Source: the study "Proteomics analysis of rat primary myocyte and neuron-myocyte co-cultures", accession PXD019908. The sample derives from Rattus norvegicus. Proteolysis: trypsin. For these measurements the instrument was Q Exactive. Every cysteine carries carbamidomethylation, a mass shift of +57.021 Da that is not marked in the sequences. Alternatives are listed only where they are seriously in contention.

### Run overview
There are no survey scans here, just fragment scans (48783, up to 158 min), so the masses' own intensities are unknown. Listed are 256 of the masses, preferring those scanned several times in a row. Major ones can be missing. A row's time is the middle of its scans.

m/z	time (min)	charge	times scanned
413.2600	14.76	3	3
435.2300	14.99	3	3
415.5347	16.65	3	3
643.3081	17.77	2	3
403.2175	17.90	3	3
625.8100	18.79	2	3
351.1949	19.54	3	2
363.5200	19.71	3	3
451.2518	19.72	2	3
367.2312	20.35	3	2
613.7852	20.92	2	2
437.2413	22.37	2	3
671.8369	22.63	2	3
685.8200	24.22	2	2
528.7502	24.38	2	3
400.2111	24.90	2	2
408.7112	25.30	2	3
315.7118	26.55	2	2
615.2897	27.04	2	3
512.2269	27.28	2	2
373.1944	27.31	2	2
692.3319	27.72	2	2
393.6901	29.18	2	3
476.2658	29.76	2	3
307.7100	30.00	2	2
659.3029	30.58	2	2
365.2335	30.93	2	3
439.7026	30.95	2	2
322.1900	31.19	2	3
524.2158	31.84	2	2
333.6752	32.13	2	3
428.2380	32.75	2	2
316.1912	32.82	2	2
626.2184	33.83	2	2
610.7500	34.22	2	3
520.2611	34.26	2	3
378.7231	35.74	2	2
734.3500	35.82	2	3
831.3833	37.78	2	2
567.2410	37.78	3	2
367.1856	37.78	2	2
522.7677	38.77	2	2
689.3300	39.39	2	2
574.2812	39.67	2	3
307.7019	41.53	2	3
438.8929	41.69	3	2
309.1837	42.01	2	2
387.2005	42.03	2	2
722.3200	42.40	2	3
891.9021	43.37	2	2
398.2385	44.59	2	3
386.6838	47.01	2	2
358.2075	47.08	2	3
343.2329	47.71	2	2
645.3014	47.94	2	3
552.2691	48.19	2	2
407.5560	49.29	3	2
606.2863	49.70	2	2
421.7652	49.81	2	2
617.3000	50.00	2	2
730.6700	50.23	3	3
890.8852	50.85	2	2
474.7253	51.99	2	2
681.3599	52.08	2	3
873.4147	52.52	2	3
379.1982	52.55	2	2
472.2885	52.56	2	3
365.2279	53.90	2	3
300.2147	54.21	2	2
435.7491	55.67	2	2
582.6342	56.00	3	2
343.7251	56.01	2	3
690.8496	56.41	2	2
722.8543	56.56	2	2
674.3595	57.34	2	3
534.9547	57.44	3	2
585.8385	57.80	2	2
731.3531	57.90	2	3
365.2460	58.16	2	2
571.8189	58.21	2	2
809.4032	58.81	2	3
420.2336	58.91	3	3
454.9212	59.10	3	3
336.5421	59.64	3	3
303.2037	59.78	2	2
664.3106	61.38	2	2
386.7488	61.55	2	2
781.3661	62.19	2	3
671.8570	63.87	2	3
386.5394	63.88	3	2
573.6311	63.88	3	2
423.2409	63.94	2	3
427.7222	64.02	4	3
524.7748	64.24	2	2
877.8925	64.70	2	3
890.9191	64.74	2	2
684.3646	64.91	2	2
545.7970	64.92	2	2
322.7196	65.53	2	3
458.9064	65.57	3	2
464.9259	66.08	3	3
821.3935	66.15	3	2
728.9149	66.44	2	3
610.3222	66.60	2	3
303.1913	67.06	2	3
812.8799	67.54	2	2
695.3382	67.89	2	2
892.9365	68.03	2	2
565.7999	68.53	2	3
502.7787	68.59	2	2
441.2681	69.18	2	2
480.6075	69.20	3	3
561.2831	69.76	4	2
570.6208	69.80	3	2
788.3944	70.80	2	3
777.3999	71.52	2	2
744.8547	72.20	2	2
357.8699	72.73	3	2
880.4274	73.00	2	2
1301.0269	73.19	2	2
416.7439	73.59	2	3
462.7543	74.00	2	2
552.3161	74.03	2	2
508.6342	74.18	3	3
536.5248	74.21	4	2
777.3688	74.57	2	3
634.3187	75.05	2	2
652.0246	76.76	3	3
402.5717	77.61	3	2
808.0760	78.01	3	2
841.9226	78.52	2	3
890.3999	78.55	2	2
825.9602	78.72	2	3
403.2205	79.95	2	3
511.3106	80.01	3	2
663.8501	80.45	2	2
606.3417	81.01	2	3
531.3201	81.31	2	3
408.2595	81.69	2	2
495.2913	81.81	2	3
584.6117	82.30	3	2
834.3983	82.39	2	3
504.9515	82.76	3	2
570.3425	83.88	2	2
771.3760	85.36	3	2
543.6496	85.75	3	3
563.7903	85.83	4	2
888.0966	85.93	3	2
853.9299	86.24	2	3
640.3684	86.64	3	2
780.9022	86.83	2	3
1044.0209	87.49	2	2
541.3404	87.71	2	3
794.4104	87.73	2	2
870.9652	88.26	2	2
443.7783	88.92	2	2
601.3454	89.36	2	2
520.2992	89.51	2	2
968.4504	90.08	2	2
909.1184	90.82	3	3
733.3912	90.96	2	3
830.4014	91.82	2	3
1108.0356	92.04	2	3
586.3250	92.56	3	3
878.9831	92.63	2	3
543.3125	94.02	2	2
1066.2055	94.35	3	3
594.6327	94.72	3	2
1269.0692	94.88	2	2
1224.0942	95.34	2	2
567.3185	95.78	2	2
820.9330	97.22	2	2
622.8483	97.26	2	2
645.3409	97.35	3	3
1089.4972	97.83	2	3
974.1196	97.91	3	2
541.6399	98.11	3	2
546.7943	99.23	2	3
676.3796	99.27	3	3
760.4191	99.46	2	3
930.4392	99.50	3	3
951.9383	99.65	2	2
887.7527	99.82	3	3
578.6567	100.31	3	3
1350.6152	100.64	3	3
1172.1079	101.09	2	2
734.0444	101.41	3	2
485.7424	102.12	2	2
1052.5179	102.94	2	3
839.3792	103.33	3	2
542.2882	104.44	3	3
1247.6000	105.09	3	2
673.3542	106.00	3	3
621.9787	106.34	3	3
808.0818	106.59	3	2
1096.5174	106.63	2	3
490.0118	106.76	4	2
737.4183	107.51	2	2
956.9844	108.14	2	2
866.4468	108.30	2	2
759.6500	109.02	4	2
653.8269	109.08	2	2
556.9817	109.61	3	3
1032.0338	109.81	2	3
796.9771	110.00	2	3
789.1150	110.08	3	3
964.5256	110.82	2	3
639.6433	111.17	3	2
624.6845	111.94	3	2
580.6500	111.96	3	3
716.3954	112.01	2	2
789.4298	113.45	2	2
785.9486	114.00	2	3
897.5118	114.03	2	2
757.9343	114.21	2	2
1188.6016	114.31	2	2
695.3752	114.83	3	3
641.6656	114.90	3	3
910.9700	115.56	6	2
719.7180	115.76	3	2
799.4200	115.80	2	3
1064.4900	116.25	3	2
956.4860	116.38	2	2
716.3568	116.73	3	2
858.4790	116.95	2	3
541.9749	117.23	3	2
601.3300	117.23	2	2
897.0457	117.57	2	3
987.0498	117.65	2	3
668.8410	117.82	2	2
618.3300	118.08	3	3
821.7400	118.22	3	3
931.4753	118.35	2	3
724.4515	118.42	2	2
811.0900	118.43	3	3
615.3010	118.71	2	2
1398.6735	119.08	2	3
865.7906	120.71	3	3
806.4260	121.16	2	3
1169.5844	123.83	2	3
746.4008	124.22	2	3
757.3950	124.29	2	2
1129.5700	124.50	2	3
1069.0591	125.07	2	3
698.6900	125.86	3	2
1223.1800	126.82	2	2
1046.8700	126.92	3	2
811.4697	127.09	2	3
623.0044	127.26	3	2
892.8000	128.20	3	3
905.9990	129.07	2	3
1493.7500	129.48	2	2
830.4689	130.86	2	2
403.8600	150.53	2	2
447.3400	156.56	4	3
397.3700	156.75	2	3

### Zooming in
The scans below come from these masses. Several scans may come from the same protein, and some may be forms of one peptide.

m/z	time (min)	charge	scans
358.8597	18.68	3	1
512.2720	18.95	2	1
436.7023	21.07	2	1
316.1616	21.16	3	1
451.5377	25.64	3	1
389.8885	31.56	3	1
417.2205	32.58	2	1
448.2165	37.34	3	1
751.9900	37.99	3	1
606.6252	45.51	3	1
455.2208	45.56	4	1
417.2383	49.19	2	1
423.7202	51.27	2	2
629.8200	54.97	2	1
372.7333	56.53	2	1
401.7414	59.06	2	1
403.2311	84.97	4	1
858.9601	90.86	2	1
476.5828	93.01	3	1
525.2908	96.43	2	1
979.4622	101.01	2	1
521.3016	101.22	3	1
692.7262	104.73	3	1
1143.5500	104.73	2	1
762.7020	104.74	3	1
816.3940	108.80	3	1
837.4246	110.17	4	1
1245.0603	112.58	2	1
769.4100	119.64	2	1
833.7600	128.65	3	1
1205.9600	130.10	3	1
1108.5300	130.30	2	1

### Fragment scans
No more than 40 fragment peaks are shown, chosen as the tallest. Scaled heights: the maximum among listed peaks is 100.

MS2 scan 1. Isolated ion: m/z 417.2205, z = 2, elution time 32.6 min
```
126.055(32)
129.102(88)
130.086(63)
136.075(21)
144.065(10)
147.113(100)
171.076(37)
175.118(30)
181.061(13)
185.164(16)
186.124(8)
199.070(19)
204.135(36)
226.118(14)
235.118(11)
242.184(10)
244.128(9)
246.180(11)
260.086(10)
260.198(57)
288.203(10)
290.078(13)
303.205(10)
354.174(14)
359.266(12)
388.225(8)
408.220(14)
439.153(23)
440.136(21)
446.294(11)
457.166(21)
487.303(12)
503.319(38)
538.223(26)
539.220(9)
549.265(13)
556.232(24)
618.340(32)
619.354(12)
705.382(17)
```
Candidate sequences:
- QSDGSVLK, probability 0.99
Source protein: Protein-glutamine gamma-glutamyltransferase 2 (Tgm2, Q9WVJ6)
Assignments: 147.113: y1; 260.198: y2; 359.266: y3; 446.294: y4; 503.319: y5; 618.340: y6; 705.382: y7; 129.102: y1-H2O; 130.086: y1-NH3; 242.184: y2-H2O; 199.070: b2-NH3; 457.166: b5-H2O; 556.232: b6-H2O; 408.220: prec-H2O 2+; 226.118: GSV-H2O internal; 244.128: GSV internal; 260.086: SDG internal

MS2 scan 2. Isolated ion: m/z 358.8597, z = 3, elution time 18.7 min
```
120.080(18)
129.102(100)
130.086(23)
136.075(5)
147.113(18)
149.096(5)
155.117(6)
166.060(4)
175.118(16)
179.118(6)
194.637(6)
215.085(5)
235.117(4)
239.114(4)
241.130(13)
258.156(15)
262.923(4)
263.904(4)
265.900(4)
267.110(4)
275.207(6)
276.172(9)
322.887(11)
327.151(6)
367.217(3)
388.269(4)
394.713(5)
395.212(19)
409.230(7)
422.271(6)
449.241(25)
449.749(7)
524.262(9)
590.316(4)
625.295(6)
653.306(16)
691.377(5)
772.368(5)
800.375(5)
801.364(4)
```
Candidate sequences:
- TRHEEFKK, probability 0.99
Source protein: Nucleobindin-2 (Nucb2, Q9JI85)
Assignments: 147.113: y1; 275.207: y2; 422.271: y3; 258.156: b2; 395.212: b3; 524.262: b4; 653.306: b5; 327.151: b5 2+; 800.375: b6; 129.102: y1-H2O; 130.086: y1-NH3; 241.130: b2-NH3; 367.217: a3; 772.368: a6; 120.080: F immonium

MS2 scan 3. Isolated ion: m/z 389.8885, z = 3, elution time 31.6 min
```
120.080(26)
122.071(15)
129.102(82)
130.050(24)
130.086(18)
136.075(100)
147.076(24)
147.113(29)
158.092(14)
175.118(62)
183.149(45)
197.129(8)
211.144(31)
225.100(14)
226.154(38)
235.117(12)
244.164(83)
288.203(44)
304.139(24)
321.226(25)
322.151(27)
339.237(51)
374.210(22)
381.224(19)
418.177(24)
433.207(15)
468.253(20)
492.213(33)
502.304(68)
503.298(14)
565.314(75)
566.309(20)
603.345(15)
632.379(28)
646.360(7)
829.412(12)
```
Candidate sequences:
- KPIYTPSHPK, probability 0.99
Source protein: Ectonucleotide pyrophosphatase/phosphodiesterase family member 1 (Enpp1, Q924C3)
Assignments: 147.113: y1; 244.164: y2; 381.224: y3; 468.253: y4; 565.314: y5; 829.412: y7; 226.154: b2; 339.237: b3; 502.304: b4; 603.345: b5; 129.102: y1-H2O; 130.086: y1-NH3; 321.226: b3-H2O; 183.149: PI-CO internal; 211.144: PI internal; 235.117: HP internal; 304.139: PSH-H2O internal; 322.151: PSH internal; 136.075: Y immonium

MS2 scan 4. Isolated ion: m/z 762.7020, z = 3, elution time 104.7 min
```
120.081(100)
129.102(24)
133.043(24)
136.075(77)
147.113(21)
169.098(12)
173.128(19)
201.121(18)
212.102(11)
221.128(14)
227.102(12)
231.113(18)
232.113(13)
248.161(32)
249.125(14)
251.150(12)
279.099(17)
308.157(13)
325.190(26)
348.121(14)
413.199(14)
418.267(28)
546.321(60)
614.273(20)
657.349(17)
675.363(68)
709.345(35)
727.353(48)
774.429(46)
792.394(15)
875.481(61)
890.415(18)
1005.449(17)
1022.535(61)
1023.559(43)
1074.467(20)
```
Candidate sequences:
- NPLSDSLYDCVFTVEGAGLTK, probability 0.99
Source protein: Protein-glutamine gamma-glutamyltransferase 2 (Tgm2, Q9WVJ6)
Assignments: 147.113: y1; 248.161: y2; 418.267: y4; 546.321: y6; 675.363: y7; 774.429: y8; 875.481: y9; 1022.535: y10; 212.102: b2; 325.190: b3; 614.273: b6; 727.353: b7; 890.415: b8; 1005.449: b9; 129.102: y1-H2O; 201.121: y4-NH3 2+; 657.349: y7-H2O; 308.157: b3-NH3; 709.345: b7-H2O; 279.099: YD internal; 413.199: PLSD internal; 120.081: F immonium; 133.043: C(cam) immonium; 136.075: Y immonium

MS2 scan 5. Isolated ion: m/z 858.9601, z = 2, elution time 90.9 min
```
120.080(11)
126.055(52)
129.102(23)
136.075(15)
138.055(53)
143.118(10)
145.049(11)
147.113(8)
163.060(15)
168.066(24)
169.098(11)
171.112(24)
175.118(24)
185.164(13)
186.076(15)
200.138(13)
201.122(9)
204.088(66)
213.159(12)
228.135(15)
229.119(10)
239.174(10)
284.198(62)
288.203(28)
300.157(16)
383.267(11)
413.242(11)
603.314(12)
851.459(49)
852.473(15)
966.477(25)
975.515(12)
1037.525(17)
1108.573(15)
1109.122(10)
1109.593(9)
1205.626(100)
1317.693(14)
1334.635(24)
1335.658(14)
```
Candidate sequences:
- GLLVEPAAN(+0.98)SYLLAER, probability 0.99
Source protein: Protein-glutamine gamma-glutamyltransferase 2 (Tgm2, Q9WVJ6)
Assignments: 175.118: y1; 851.459: y7; 966.477: y8; 1037.525: y9; 1108.573: y10; 1205.626: y11; 603.314: y11 2+; 1334.635: y12; 171.112: b2; 284.198: b3; 383.267: b4; 143.118: a2; 169.098: PA internal; 185.164: LV-CO internal; 201.122: VE-CO internal; 213.159: LV internal; 229.119: VE internal; 136.075: Y immonium

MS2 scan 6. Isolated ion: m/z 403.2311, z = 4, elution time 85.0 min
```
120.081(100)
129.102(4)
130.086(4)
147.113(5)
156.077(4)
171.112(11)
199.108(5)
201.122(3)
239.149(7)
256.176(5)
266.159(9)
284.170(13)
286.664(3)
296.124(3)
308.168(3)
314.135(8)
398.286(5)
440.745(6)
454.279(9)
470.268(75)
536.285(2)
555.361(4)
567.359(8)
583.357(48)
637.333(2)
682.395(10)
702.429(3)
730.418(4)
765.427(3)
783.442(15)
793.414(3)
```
Candidate sequences:
- VRVDLFPTDIGLHK, probability 0.99
Source protein: Protein-glutamine gamma-glutamyltransferase 2 (Tgm2, Q9WVJ6)
Assignments: 147.113: y1; 284.170: y2; 454.279: y4; 567.359: y5; 682.395: y6; 783.442: y7; 440.745: y8 2+; 256.176: b2; 470.268: b4; 583.357: b5; 730.418: b6; 129.102: y1-H2O; 130.086: y1-NH3; 266.159: y2-H2O; 765.427: y7-H2O; 239.149: b2-NH3; 120.081: b2-NH3 2+; 555.361: a5; 702.429: a6; 171.112: IG internal; 199.108: PT internal; 296.124: PTD-H2O internal; 308.168: GLH internal; 314.135: PTD internal

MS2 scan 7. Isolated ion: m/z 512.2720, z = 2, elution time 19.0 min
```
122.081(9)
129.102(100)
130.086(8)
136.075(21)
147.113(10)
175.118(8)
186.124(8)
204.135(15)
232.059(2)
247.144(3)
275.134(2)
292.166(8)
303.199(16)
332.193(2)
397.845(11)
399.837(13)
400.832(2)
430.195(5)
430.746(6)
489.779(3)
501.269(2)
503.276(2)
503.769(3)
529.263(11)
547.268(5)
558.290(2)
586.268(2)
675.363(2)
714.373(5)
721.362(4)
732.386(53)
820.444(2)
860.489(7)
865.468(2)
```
Candidate sequences:
- YKGKEDVGK, probability 0.90
Source protein: Protein RER1 (Rer1, Q498C8)
Assignments: 147.113: y1; 204.135: y2; 303.199: y3; 547.268: y5; 675.363: y6; 732.386: y7; 860.489: y8; 430.746: y8 2+; 292.166: b2; 721.362: b6; 129.102: y1-H2O; 130.086: y1-NH3; 186.124: y2-H2O; 529.263: y5-H2O; 714.373: y7-H2O; 275.134: b2-NH3; 503.276: prec-H2O 2+; 503.769: prec-NH3 2+; 430.195: GKED internal; 136.075: Y immonium

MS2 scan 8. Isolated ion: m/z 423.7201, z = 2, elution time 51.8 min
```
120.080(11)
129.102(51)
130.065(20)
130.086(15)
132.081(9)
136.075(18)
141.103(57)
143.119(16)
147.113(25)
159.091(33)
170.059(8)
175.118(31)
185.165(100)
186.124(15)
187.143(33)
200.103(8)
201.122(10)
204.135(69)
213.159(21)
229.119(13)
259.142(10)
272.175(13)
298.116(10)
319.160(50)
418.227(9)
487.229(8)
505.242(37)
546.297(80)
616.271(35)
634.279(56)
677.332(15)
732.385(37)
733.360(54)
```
Candidate sequences:
- LVEENSR, probability 0.95
Source protein: Peripheral-type benzodiazepine receptor-associated protein 1 (Tspoap1, Q9JIR0)
Assignments: 175.118: y1; 505.242: y4; 634.279: y5; 733.360: y6; 213.159: b2; 487.229: y4-H2O; 616.271: y5-H2O; 185.165: a2

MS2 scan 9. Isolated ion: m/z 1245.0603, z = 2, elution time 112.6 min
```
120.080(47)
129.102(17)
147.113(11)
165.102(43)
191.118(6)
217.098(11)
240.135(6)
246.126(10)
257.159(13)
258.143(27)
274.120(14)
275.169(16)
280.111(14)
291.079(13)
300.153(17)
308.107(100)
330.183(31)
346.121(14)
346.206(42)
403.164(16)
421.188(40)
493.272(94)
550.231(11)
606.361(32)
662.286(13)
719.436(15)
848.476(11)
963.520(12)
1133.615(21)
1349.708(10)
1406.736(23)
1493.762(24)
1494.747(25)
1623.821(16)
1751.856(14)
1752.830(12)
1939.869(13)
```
Candidate sequences:
- FCLEGMEESGSEGLDELIFAQK, probability 0.99
Source protein: Cytosolic non-specific dipeptidase (Cndp2, Q6Q0N1)
Assignments: 147.113: y1; 275.169: y2; 346.206: y3; 493.272: y4; 606.361: y5; 719.436: y6; 848.476: y7; 963.520: y8; 1133.615: y10; 1349.708: y12; 1406.736: y13; 1493.762: y14; 1751.856: y16; 1939.869: y18; 308.107: b2; 421.188: b3; 550.231: b4; 129.102: y1-H2O; 257.159: y2-H2O; 258.143: y2-NH3; 280.111: a2; 246.126: CL-CO internal; 274.120: CL internal; 300.153: LEG internal; 346.121: EES internal; 403.164: CLE internal; 120.080: F immonium

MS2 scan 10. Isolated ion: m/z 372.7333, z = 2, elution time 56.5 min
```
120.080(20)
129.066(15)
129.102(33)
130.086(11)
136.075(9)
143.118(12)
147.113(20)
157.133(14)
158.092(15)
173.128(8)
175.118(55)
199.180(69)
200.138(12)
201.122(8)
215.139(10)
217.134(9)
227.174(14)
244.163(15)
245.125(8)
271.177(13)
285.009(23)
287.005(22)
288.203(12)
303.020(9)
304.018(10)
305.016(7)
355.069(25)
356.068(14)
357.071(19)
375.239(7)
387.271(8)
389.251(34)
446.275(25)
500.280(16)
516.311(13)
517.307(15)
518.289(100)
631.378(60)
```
Candidate sequences:
- ILEGGKK, probability 0.90
Source protein: Probable imidazolonepropionase (Amdhd1, D4AAV1)
Assignments: 147.113: y1; 389.251: y4; 518.289: y5; 631.378: y6; 227.174: b2; 129.102: y1-H2O; 130.086: y1-NH3; 500.280: y5-H2O; 199.180: a2

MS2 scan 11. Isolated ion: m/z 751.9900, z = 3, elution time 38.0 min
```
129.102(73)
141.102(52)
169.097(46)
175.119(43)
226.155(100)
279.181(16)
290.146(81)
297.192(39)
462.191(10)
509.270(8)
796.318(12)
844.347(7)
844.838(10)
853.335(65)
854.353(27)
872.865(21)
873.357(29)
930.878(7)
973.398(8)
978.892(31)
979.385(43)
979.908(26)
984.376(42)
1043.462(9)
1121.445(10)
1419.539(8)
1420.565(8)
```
Candidate sequences:
- APKPDGPGGGPGGSHMGGNYGDDR as its M+1 isotope, probability 0.50
- none of these, probability 0.50
Source protein: RNA-binding protein FUS (Fus, F7FDP3), if the peptide is right
Assignments: 175.119: y1; 290.146: y2; 462.191: y4; 796.318: y7; 853.335: y8; 984.376: y9; 1121.445: y10; 844.347: y18 2+; 872.865: y19 2+; 978.892: y21 2+; 169.097: b2; 297.192: b3; 509.270: b5; 279.181: b3-H2O; 973.398: b22-H2O 2+; 141.102: a2; 226.155: PK internal; 979.385: y21 2+ iso1

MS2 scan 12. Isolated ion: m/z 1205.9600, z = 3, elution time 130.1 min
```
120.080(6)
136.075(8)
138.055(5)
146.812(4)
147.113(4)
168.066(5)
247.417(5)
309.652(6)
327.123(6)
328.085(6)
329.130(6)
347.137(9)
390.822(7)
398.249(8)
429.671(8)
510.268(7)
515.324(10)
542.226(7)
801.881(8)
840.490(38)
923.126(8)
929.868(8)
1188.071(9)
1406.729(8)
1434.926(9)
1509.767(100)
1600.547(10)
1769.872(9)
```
Candidate sequences: unknown

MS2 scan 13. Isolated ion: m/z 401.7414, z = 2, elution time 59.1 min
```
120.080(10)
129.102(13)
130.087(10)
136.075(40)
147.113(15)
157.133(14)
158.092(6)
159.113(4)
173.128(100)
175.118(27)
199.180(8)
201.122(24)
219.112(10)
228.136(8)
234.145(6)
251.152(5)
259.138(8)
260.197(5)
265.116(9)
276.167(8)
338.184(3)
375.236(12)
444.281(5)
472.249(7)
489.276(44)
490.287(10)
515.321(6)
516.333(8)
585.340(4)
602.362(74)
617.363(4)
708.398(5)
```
Candidate sequences:
- SLLNVTR, probability 0.99
Source protein: Protein PRRC1 (Prrc1, Q3T1I4)
Assignments: 175.118: y1; 276.167: y2; 375.236: y3; 489.276: y4; 602.362: y5; 201.122: b2; 158.092: y1-NH3; 259.138: y2-NH3; 472.249: y4-NH3; 585.340: y5-NH3; 173.128: a2; 228.136: LN internal

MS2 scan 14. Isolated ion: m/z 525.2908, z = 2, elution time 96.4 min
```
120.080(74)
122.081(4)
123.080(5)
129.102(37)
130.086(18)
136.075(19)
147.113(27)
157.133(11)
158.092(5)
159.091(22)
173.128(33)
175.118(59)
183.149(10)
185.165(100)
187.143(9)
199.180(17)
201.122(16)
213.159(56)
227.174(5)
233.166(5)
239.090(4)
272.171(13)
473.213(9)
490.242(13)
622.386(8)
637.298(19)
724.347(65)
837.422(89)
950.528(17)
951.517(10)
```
Candidate sequences:
- VLLSFWER, probability 0.99
Source protein: E3 ubiquitin-protein ligase listerin (Ltn1, F1M9Q3)
Assignments: 175.118: y1; 490.242: y3; 637.298: y4; 724.347: y5; 837.422: y6; 950.528: y7; 213.159: b2; 158.092: y1-NH3; 473.213: y3-NH3; 185.165: a2; 173.128: LS-CO internal; 199.180: LL-CO internal; 201.122: LS internal; 227.174: LL internal; 120.080: F immonium; 159.091: W immonium

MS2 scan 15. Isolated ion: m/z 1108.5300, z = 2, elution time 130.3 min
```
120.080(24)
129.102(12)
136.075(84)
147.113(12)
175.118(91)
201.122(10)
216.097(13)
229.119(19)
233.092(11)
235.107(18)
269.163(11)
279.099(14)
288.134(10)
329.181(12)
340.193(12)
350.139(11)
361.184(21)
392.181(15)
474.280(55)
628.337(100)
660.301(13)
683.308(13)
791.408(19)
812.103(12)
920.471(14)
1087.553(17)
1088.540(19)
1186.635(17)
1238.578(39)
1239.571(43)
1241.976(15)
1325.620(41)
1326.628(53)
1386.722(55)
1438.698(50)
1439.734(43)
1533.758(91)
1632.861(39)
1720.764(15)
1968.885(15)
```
Candidate sequences:
- YDASFVFAEVNADVVDWIR, probability 0.99
Source protein: Protein-glutamine gamma-glutamyltransferase 2 (Tgm2, Q9WVJ6)
Assignments: 175.118: y1; 474.280: y3; 1087.553: y9; 1186.635: y10; 1386.722: y12; 1533.758: y13; 1632.861: y14; 279.099: b2; 350.139: b3; 683.308: b6; 229.119: EV internal; 235.107: SF internal; 120.080: F immonium; 136.075: Y immonium

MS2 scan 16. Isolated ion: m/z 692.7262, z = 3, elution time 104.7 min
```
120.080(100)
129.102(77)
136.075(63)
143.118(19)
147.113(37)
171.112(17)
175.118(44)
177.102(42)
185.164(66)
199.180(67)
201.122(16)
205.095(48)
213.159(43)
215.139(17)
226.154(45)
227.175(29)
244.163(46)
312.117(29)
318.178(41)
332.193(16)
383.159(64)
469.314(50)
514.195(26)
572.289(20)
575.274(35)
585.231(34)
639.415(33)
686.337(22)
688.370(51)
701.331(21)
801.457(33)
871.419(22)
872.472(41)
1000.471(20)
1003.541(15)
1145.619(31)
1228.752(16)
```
Candidate sequences:
- ILEESLYAYELLGIPKPK, probability 0.90
Source protein: Dihydroxyacetone phosphate acyltransferase (Gnpat, Q9ES71)
Assignments: 147.113: y1; 244.163: y2; 469.314: y4; 639.415: y6; 227.175: b2; 572.289: b5; 129.102: y1-H2O; 226.154: y2-H2O; 199.180: a2; 136.075: Y immonium

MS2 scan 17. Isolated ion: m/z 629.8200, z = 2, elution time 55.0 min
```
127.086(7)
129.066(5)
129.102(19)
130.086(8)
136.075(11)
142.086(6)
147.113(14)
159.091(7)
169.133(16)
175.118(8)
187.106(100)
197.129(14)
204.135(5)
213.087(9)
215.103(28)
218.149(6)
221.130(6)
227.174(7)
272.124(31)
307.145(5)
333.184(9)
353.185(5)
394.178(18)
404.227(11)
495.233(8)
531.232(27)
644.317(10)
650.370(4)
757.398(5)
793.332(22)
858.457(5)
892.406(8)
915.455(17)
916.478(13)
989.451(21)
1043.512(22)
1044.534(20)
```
Candidate sequences:
- DVGAGTLLHSCK as its M+1 isotope, probability 0.99
Source protein: Cytosolic non-specific dipeptidase (Cndp2, Q6Q0N1)
Assignments: 147.113: y1; 307.145: y2; 394.178: y3; 531.232: y4; 644.317: y5; 757.398: y6; 858.457: y7; 915.455: y8; 1043.512: y10; 215.103: b2; 272.124: b3; 129.102: y1-H2O; 130.086: y1-NH3; 187.106: a2; 129.066: GA internal; 227.174: LL internal

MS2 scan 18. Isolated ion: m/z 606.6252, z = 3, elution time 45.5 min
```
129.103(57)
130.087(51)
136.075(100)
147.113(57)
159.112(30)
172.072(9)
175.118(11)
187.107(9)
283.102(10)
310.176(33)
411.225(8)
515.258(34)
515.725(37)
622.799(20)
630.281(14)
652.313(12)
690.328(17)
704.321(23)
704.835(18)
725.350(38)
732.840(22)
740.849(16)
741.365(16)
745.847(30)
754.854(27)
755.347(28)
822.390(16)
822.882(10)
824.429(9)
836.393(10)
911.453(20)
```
Candidate sequences:
- SVGRDDREDITYTYK, probability 0.99
Source protein: Protein-glutamine gamma-glutamyltransferase 2 (Tgm2, Q9WVJ6)
Assignments: 147.113: y1; 310.176: y2; 411.225: y3; 652.313: y10 2+; 187.107: b2; 515.258: b5; 630.281: b6; 515.725: b9 2+; 622.799: b11 2+; 704.321: b12 2+; 754.854: b13 2+; 836.393: b14 2+; 129.103: y1-H2O; 130.087: y1-NH3; 745.847: b13-H2O 2+; 159.112: a2; 136.075: Y immonium

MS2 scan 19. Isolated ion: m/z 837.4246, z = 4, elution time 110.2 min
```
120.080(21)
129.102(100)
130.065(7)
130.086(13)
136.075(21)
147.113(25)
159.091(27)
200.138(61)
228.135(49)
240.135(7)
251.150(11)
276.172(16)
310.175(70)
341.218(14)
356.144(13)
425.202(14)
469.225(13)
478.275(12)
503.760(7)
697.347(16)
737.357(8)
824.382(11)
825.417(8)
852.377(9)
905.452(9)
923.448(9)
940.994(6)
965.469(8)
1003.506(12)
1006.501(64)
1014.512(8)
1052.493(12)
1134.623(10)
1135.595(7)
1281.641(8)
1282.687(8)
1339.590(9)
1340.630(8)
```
Candidate sequences:
- NIIHGSDSVESAEKEIGLWFKPEELIDYK, probability 0.90
Source protein: Nucleoside diphosphate kinase B (Nme2, P19804)
Assignments: 147.113: y1; 310.175: y2; 425.202: y3; 1006.501: y8; 503.760: y8 2+; 1134.623: y9; 228.135: b2; 341.218: b3; 478.275: b4; 737.357: b7; 824.382: b8; 923.448: b9; 1052.493: b10; 1339.590: b13; 129.102: y1-H2O; 130.086: y1-NH3; 905.452: b9-H2O; 200.138: a2; 251.150: IH internal; 276.172: FK internal; 356.144: PEE internal; 469.225: PEEL internal; 120.080: F immonium; 136.075: Y immonium; 159.091: W immonium

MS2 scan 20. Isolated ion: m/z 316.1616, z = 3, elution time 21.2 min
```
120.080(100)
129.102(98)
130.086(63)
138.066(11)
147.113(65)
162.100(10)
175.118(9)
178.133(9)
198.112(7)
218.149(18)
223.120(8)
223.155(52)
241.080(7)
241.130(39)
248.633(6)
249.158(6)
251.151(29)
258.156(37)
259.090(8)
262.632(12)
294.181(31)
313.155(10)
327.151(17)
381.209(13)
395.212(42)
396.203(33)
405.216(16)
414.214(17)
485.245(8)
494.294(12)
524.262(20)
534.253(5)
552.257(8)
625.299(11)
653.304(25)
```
Relative to scan 2, the neutral mass is about 128.09 Da lighter. Recurring here: scan 2's b2, b3, b4, b5, b5 2+ and y1. Shifted by that mass: scan 2's y3 to 294.181 (y2 here).
Candidate sequences:
- TRHEEFK, probability 0.99
Source protein: Nucleobindin-2 (Nucb2, Q9JI85)
Assignments: 147.113: y1; 294.181: y2; 552.257: y4; 258.156: b2; 395.212: b3; 198.112: b3 2+; 524.262: b4; 262.632: b4 2+; 653.304: b5; 327.151: b5 2+; 129.102: y1-H2O; 130.086: y1-NH3; 405.216: y3-H2O; 534.253: y4-H2O; 414.214: y6-H2O 2+; 241.130: b2-NH3; 241.080: EE-H2O internal; 259.090: EE internal; 120.080: F immonium

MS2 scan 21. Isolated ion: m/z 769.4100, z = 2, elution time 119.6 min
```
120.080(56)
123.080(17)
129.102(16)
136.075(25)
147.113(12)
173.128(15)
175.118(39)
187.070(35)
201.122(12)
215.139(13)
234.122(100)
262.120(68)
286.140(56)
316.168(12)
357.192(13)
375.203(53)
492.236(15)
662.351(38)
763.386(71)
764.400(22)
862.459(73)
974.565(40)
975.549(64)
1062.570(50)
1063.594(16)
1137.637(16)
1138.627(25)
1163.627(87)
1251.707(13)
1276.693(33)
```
Candidate sequences:
- NFLTSLVTGLSTER, probability 0.99
Source protein: E3 ubiquitin-protein ligase listerin (Ltn1, F1M9Q3)
Assignments: 175.118: y1; 492.236: y4; 662.351: y6; 763.386: y7; 862.459: y8; 975.549: y9; 1062.570: y10; 1163.627: y11; 1276.693: y12; 262.120: b2; 375.203: b3; 357.192: b3-H2O; 234.122: a2; 173.128: SL-CO internal; 201.122: SL internal; 215.139: LT internal; 120.080: F immonium

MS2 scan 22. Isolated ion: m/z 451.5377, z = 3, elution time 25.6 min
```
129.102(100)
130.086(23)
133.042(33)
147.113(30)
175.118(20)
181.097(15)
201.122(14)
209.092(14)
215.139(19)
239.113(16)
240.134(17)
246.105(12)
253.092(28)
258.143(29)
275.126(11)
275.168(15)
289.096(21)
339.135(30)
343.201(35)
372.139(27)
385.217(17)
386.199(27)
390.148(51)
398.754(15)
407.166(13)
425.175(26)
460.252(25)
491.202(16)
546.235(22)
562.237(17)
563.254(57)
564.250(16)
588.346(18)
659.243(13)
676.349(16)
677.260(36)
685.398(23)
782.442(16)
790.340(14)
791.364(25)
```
Candidate sequences:
- DHHTADLCQQK, probability 0.99
Source protein: Protein-glutamine gamma-glutamyltransferase 2 (Tgm2, Q9WVJ6)
Assignments: 147.113: y1; 275.168: y2; 563.254: y4; 676.349: y5; 791.364: y6; 253.092: b2; 390.148: b3; 491.202: b4; 246.105: b4 2+; 562.237: b5; 677.260: b6; 339.135: b6 2+; 790.340: b7; 129.102: y1-H2O; 130.086: y1-NH3; 258.143: y2-NH3; 385.217: y3-H2O; 386.199: y3-NH3; 546.235: y4-NH3; 372.139: b3-H2O; 659.243: b6-H2O; 239.113: HT internal; 275.126: HH internal; 289.096: CQ internal; 425.175: HTAD internal; 133.042: C(cam) immonium

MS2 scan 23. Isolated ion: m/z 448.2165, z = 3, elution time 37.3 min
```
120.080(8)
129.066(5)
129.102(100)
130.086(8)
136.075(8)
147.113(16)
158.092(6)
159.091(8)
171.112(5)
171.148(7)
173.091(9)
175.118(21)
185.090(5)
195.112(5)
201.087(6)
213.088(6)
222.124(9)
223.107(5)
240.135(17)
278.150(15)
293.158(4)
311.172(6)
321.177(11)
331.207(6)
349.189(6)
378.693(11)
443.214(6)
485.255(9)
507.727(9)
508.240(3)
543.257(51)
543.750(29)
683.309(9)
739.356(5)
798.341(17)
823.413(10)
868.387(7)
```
Candidate sequences:
- EKAEEDRYFR, probability 0.99
Source protein: ATPase inhibitor, mitochondrial (Atp5if1, Q03344)
Assignments: 175.118: y1; 485.255: y3; 321.177: y4 2+; 378.693: y5 2+; 443.214: y6 2+; 507.727: y7 2+; 543.257: y8 2+; 158.092: y1-NH3; 739.356: y5-NH3; 868.387: y6-NH3; 240.135: b2-H2O; 311.172: b3-H2O; 120.080: F immonium; 136.075: Y immonium

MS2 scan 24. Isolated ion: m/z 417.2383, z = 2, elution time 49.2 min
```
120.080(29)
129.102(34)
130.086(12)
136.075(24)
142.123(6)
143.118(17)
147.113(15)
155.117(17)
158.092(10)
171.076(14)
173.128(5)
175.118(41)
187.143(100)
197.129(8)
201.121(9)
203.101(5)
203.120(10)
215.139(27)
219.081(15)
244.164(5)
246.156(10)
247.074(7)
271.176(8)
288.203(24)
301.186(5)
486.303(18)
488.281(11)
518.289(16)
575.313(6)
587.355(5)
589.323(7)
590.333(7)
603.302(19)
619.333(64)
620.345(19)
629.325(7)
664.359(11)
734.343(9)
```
Candidate sequences:
- TLTTELR, probability 0.90
Source protein: Trimethyllysine dioxygenase, mitochondrial (Tmlhe, Q91ZW6)
Assignments: 175.118: y1; 288.203: y2; 518.289: y4; 619.333: y5; 215.139: b2; 158.092: y1-NH3; 271.176: y2-NH3; 197.129: b2-H2O; 187.143: a2; 203.101: TT internal

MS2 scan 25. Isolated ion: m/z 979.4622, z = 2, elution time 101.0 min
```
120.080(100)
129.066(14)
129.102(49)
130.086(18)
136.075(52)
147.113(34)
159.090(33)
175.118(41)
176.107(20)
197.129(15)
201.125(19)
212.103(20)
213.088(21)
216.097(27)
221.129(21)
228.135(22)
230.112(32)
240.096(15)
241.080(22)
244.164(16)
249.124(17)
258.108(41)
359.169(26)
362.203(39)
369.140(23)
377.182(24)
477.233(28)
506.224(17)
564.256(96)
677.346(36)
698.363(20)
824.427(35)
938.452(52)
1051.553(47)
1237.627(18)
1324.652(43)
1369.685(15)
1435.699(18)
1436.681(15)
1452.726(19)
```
Candidate sequences:
- FTQEQSWLNFISDSQK, probability 0.99
Source protein: Ectonucleoside triphosphate diphosphohydrolase 1 (Entpd1, P97687)
Assignments: 147.113: y1; 362.203: y3; 477.233: y4; 564.256: y5; 677.346: y6; 824.427: y7; 938.452: y8; 1051.553: y9; 1237.627: y10; 1324.652: y11; 1452.726: y12; 249.124: b2; 377.182: b3; 506.224: b4; 129.102: y1-H2O; 130.086: y1-NH3; 1435.699: y12-NH3; 359.169: b3-H2O; 221.129: a2; 201.125: IS internal; 212.103: TQ-H2O internal; 216.097: QS internal; 228.135: LN internal; 230.112: TQ internal; 240.096: QE-H2O internal; 258.108: QE internal; 120.080: F immonium; 159.090: W immonium

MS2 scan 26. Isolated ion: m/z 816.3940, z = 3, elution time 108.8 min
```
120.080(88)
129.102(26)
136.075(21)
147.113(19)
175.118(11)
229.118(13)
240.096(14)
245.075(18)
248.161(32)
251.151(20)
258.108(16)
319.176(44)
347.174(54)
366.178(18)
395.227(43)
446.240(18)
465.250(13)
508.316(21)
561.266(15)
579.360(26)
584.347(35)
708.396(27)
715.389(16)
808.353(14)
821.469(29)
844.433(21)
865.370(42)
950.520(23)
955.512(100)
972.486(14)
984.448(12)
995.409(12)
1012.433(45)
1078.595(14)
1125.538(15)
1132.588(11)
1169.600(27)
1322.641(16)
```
Candidate sequences:
- LHDVNNDGFLDEQELEALFTK, probability 0.99
Source protein: Nucleobindin-2 (Nucb2, Q9JI85)
Assignments: 147.113: y1; 248.161: y2; 395.227: y3; 508.316: y4; 579.360: y5; 708.396: y6; 821.469: y7; 950.520: y8; 1078.595: y9; 1322.641: y11; 251.151: b2; 366.178: b3; 465.250: b4; 347.174: b6 2+; 808.353: b7; 865.370: b8; 1012.433: b9; 1125.538: b10; 129.102: y1-H2O; 995.409: b9-NH3; 984.448: a9; 229.118: LD internal; 240.096: EQ-H2O internal; 258.108: EQ internal; 120.080: F immonium

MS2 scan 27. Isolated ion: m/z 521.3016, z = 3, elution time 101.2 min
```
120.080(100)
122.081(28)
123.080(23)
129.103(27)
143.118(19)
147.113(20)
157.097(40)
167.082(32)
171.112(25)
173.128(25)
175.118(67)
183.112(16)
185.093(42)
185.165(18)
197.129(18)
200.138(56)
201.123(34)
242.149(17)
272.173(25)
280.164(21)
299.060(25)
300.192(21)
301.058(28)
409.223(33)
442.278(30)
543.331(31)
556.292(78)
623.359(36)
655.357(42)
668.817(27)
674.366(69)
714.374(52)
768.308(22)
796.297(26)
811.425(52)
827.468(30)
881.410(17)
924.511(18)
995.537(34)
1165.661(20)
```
Candidate sequences:
- PSLVAVALHMTPGLR, probability 0.99
Source protein: Dihydroxyacetone phosphate acyltransferase (Gnpat, Q9ES71)
Assignments: 175.118: y1; 442.278: y4; 543.331: y5; 674.366: y6; 811.425: y7; 924.511: y8; 995.537: y9; 1165.661: y11; 185.093: b2; 167.082: b2-H2O; 280.164: b3-H2O; 157.097: a2; 242.149: AVA internal; 300.192: SLV internal

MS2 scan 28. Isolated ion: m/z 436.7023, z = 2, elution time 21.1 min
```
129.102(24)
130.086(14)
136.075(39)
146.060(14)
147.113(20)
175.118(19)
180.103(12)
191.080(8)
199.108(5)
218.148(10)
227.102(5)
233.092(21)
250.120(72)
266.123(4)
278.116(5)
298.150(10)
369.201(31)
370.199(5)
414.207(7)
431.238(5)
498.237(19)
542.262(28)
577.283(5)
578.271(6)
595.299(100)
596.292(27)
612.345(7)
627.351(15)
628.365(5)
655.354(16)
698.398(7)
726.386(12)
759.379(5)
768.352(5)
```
Candidate sequences:
- NYPEGHR, probability 0.98
Source protein: NADH dehydrogenase [ubiquinone] flavoprotein 2, mitochondrial (Ndufv2, P19234)
Assignments: 175.118: y1; 369.201: y3; 498.237: y4; 595.299: y5; 298.150: y5 2+; 278.116: b2; 577.283: y5-H2O; 578.271: y5-NH3; 250.120: a2; 199.108: PE-CO internal; 227.102: PE internal; 136.075: Y immonium

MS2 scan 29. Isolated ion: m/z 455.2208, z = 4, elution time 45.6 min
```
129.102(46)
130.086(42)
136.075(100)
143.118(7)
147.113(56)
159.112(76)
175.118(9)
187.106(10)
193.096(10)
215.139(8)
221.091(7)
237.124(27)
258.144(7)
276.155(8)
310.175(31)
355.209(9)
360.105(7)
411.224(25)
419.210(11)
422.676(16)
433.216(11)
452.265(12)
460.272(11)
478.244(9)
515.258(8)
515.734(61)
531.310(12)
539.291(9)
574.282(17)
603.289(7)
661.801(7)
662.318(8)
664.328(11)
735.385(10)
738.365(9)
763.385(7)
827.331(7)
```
Same neutral mass as scan 18, at another charge and at about the same time. The peaks in common include scan 18's b2, b5, b9 2+, y1, y2 and y3.
Candidate sequences:
- SVGRDDREDITYTYK, probability 0.99
Source protein: Protein-glutamine gamma-glutamyltransferase 2 (Tgm2, Q9WVJ6)
Assignments: 147.113: y1; 310.175: y2; 411.224: y3; 574.282: y4; 187.106: b2; 515.258: b5; 515.734: b9 2+; 129.102: y1-H2O; 130.086: y1-NH3; 159.112: a2; 215.139: IT internal; 136.075: Y immonium

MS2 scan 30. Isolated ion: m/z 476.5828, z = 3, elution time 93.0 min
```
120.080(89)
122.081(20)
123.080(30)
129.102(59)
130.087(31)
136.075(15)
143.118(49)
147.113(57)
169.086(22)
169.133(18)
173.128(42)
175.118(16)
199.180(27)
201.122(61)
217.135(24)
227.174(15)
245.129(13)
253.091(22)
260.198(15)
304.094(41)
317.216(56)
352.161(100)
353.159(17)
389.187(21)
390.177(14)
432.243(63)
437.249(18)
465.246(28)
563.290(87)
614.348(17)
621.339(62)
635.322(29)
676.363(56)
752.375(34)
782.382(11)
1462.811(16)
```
Candidate sequences:
- VDHIVGMLMDGLK, probability 0.99
Source protein: Ectonucleotide pyrophosphatase/phosphodiesterase family member 1 (Enpp1, Q924C3)
Assignments: 147.113: y1; 260.198: y2; 317.216: y3; 432.243: y4; 563.290: y5; 676.363: y6; 352.161: b3; 465.246: b4; 621.339: b6; 752.375: b7; 129.102: y1-H2O; 130.087: y1-NH3; 437.249: a4; 217.135: ML-CO internal; 245.129: ML internal; 253.091: DH internal; 304.094: MDG internal

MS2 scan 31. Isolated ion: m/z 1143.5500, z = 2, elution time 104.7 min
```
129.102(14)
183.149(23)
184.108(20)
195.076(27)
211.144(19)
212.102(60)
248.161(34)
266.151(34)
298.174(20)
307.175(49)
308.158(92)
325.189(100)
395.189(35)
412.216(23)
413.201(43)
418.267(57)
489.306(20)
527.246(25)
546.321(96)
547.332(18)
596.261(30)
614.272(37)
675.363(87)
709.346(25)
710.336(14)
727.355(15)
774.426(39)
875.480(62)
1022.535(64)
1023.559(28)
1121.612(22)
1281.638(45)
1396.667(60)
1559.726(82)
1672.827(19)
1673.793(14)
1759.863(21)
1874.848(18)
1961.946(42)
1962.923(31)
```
Same neutral mass as scan 4, in a different charge state and at about the same time. Recurring here: that scan's b7, y2, y4, y6, y7, y8, y9 and y10.
Candidate sequences:
- NPLSDSLYDCVFTVEGAGLTK, probability 0.99
Source protein: Protein-glutamine gamma-glutamyltransferase 2 (Tgm2, Q9WVJ6)
Assignments: 248.161: y2; 418.267: y4; 489.306: y5; 546.321: y6; 675.363: y7; 774.426: y8; 875.480: y9; 1022.535: y10; 1121.612: y11; 1281.638: y12; 1396.667: y13; 1559.726: y14; 1672.827: y15; 1759.863: y16; 1874.848: y17; 1961.946: y18; 212.102: b2; 325.189: b3; 412.216: b4; 527.246: b5; 614.272: b6; 727.355: b7; 129.102: y1-H2O; 195.076: b2-NH3; 307.175: b3-H2O; 308.158: b3-NH3; 395.189: b4-NH3; 596.261: b6-H2O; 709.346: b7-H2O; 710.336: b7-NH3; 184.108: a2; 183.149: PL-CO internal; 211.144: PL internal; 298.174: PLS internal; 413.201: PLSD internal

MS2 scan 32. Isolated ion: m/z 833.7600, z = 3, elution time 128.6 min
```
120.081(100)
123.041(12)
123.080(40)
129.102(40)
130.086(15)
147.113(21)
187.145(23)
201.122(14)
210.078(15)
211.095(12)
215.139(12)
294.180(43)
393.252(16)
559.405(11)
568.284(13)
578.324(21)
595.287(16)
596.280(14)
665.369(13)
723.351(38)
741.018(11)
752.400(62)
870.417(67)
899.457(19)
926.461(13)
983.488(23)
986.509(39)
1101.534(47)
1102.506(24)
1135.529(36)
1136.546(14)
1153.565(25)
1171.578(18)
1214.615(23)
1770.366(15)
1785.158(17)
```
Candidate sequences:
- SEQHLQFLSTLLDSFSSGQVFK as its M+1 isotope, probability 0.99
Source protein: E3 ubiquitin-protein ligase listerin (Ltn1, F1M9Q3)
Assignments: 147.113: y1; 294.180: y2; 393.252: y3; 578.324: y5; 665.369: y6; 752.400: y7; 899.457: y8; 986.509: y9; 1101.534: y10; 1214.615: y11; 595.287: b5; 723.351: b6; 870.417: b7; 983.488: b8; 1171.578: b10; 129.102: y1-H2O; 130.086: y1-NH3; 1153.565: b10-H2O; 187.145: TL-CO internal; 215.139: TL internal; 120.081: F immonium

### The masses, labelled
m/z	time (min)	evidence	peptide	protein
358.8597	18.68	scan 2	TRHEEFKK	Nucb2
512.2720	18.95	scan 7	YKGKEDVGK	Rer1
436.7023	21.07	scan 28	NYPEGHR	Ndufv2
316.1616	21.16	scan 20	TRHEEFK	Nucb2
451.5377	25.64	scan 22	DHHTADLCQQK	Tgm2
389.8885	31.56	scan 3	KPIYTPSHPK	Enpp1
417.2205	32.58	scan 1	QSDGSVLK	Tgm2
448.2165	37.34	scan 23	EKAEEDRYFR	Atp5if1
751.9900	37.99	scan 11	APKPDGPGGGPGGSHMGGNYGDDR as its M+1 isotope (only a guess)	Fus, if the peptide is right
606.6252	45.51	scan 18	SVGRDDREDITYTYK	Tgm2
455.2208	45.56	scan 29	SVGRDDREDITYTYK	Tgm2
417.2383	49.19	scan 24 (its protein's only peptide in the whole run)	TLTTELR	Tmlhe (rests on one peptide)
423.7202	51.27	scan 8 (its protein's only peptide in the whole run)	LVEENSR	Tspoap1 (rests on one peptide)
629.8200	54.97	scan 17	DVGAGTLLHSCK as its M+1 isotope	Cndp2
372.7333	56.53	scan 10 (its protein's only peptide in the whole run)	ILEGGKK	Amdhd1 (rests on one peptide)
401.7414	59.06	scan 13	SLLNVTR	Prrc1
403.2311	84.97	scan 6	VRVDLFPTDIGLHK	Tgm2
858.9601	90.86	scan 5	GLLVEPAAN(+0.98)SYLLAER	Tgm2
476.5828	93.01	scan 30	VDHIVGMLMDGLK	Enpp1
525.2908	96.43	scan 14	VLLSFWER	Ltn1
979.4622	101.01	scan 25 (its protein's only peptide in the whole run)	FTQEQSWLNFISDSQK	Entpd1 (rests on one peptide)
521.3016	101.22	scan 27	PSLVAVALHMTPGLR	Gnpat
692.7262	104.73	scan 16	ILEESLYAYELLGIPKPK	Gnpat
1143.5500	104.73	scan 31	NPLSDSLYDCVFTVEGAGLTK	Tgm2
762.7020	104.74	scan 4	NPLSDSLYDCVFTVEGAGLTK	Tgm2
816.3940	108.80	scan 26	LHDVNNDGFLDEQELEALFTK	Nucb2
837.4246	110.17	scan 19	NIIHGSDSVESAEKEIGLWFKPEELIDYK	Nme2
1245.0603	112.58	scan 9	FCLEGMEESGSEGLDELIFAQK	Cndp2
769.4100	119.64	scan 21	NFLTSLVTGLSTER	Ltn1
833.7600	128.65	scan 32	SEQHLQFLSTLLDSFSSGQVFK as its M+1 isotope	Ltn1
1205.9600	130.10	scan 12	unassigned	-
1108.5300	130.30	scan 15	YDASFVFAEVNADVVDWIR	Tgm2

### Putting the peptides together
- Scans 1, 4, 5, 6, 15, 18, 22, 29 and 31: 7 peptides of Protein-glutamine gamma-glutamyltransferase 2 (Tgm2, Q9WVJ6). These scans cover residues 20-30, 388-414, 430-444, 564-579, 610-630 and 649-662 of its 686 residues.
- Scans 2, 20 and 26: 3 peptides of Nucleobindin-2 (Nucb2, Q9JI85). These scans cover residues 172-179 and 252-272 of its 420 residues.
- Scans 3 and 30: 2 peptides of Ectonucleotide pyrophosphatase/phosphodiesterase family member 1 (Enpp1, Q924C3). These scans cover residues 378-390 and 579-588 of its 906 residues.
- Scans 9 and 17: 2 peptides of Cytosolic non-specific dipeptidase (Cndp2, Q6Q0N1). These scans cover residues 160-181 and 290-301 of its 475 residues.
- Scans 14, 21 and 32: 3 peptides of E3 ubiquitin-protein ligase listerin (Ltn1, F1M9Q3). These scans cover residues 415-428, 517-524 and 642-663 of its 1798 residues.
- Scans 16 and 27: 2 peptides of Dihydroxyacetone phosphate acyltransferase (Gnpat, Q9ES71). These scans cover residues 286-303 and 491-505 of its 678 residues.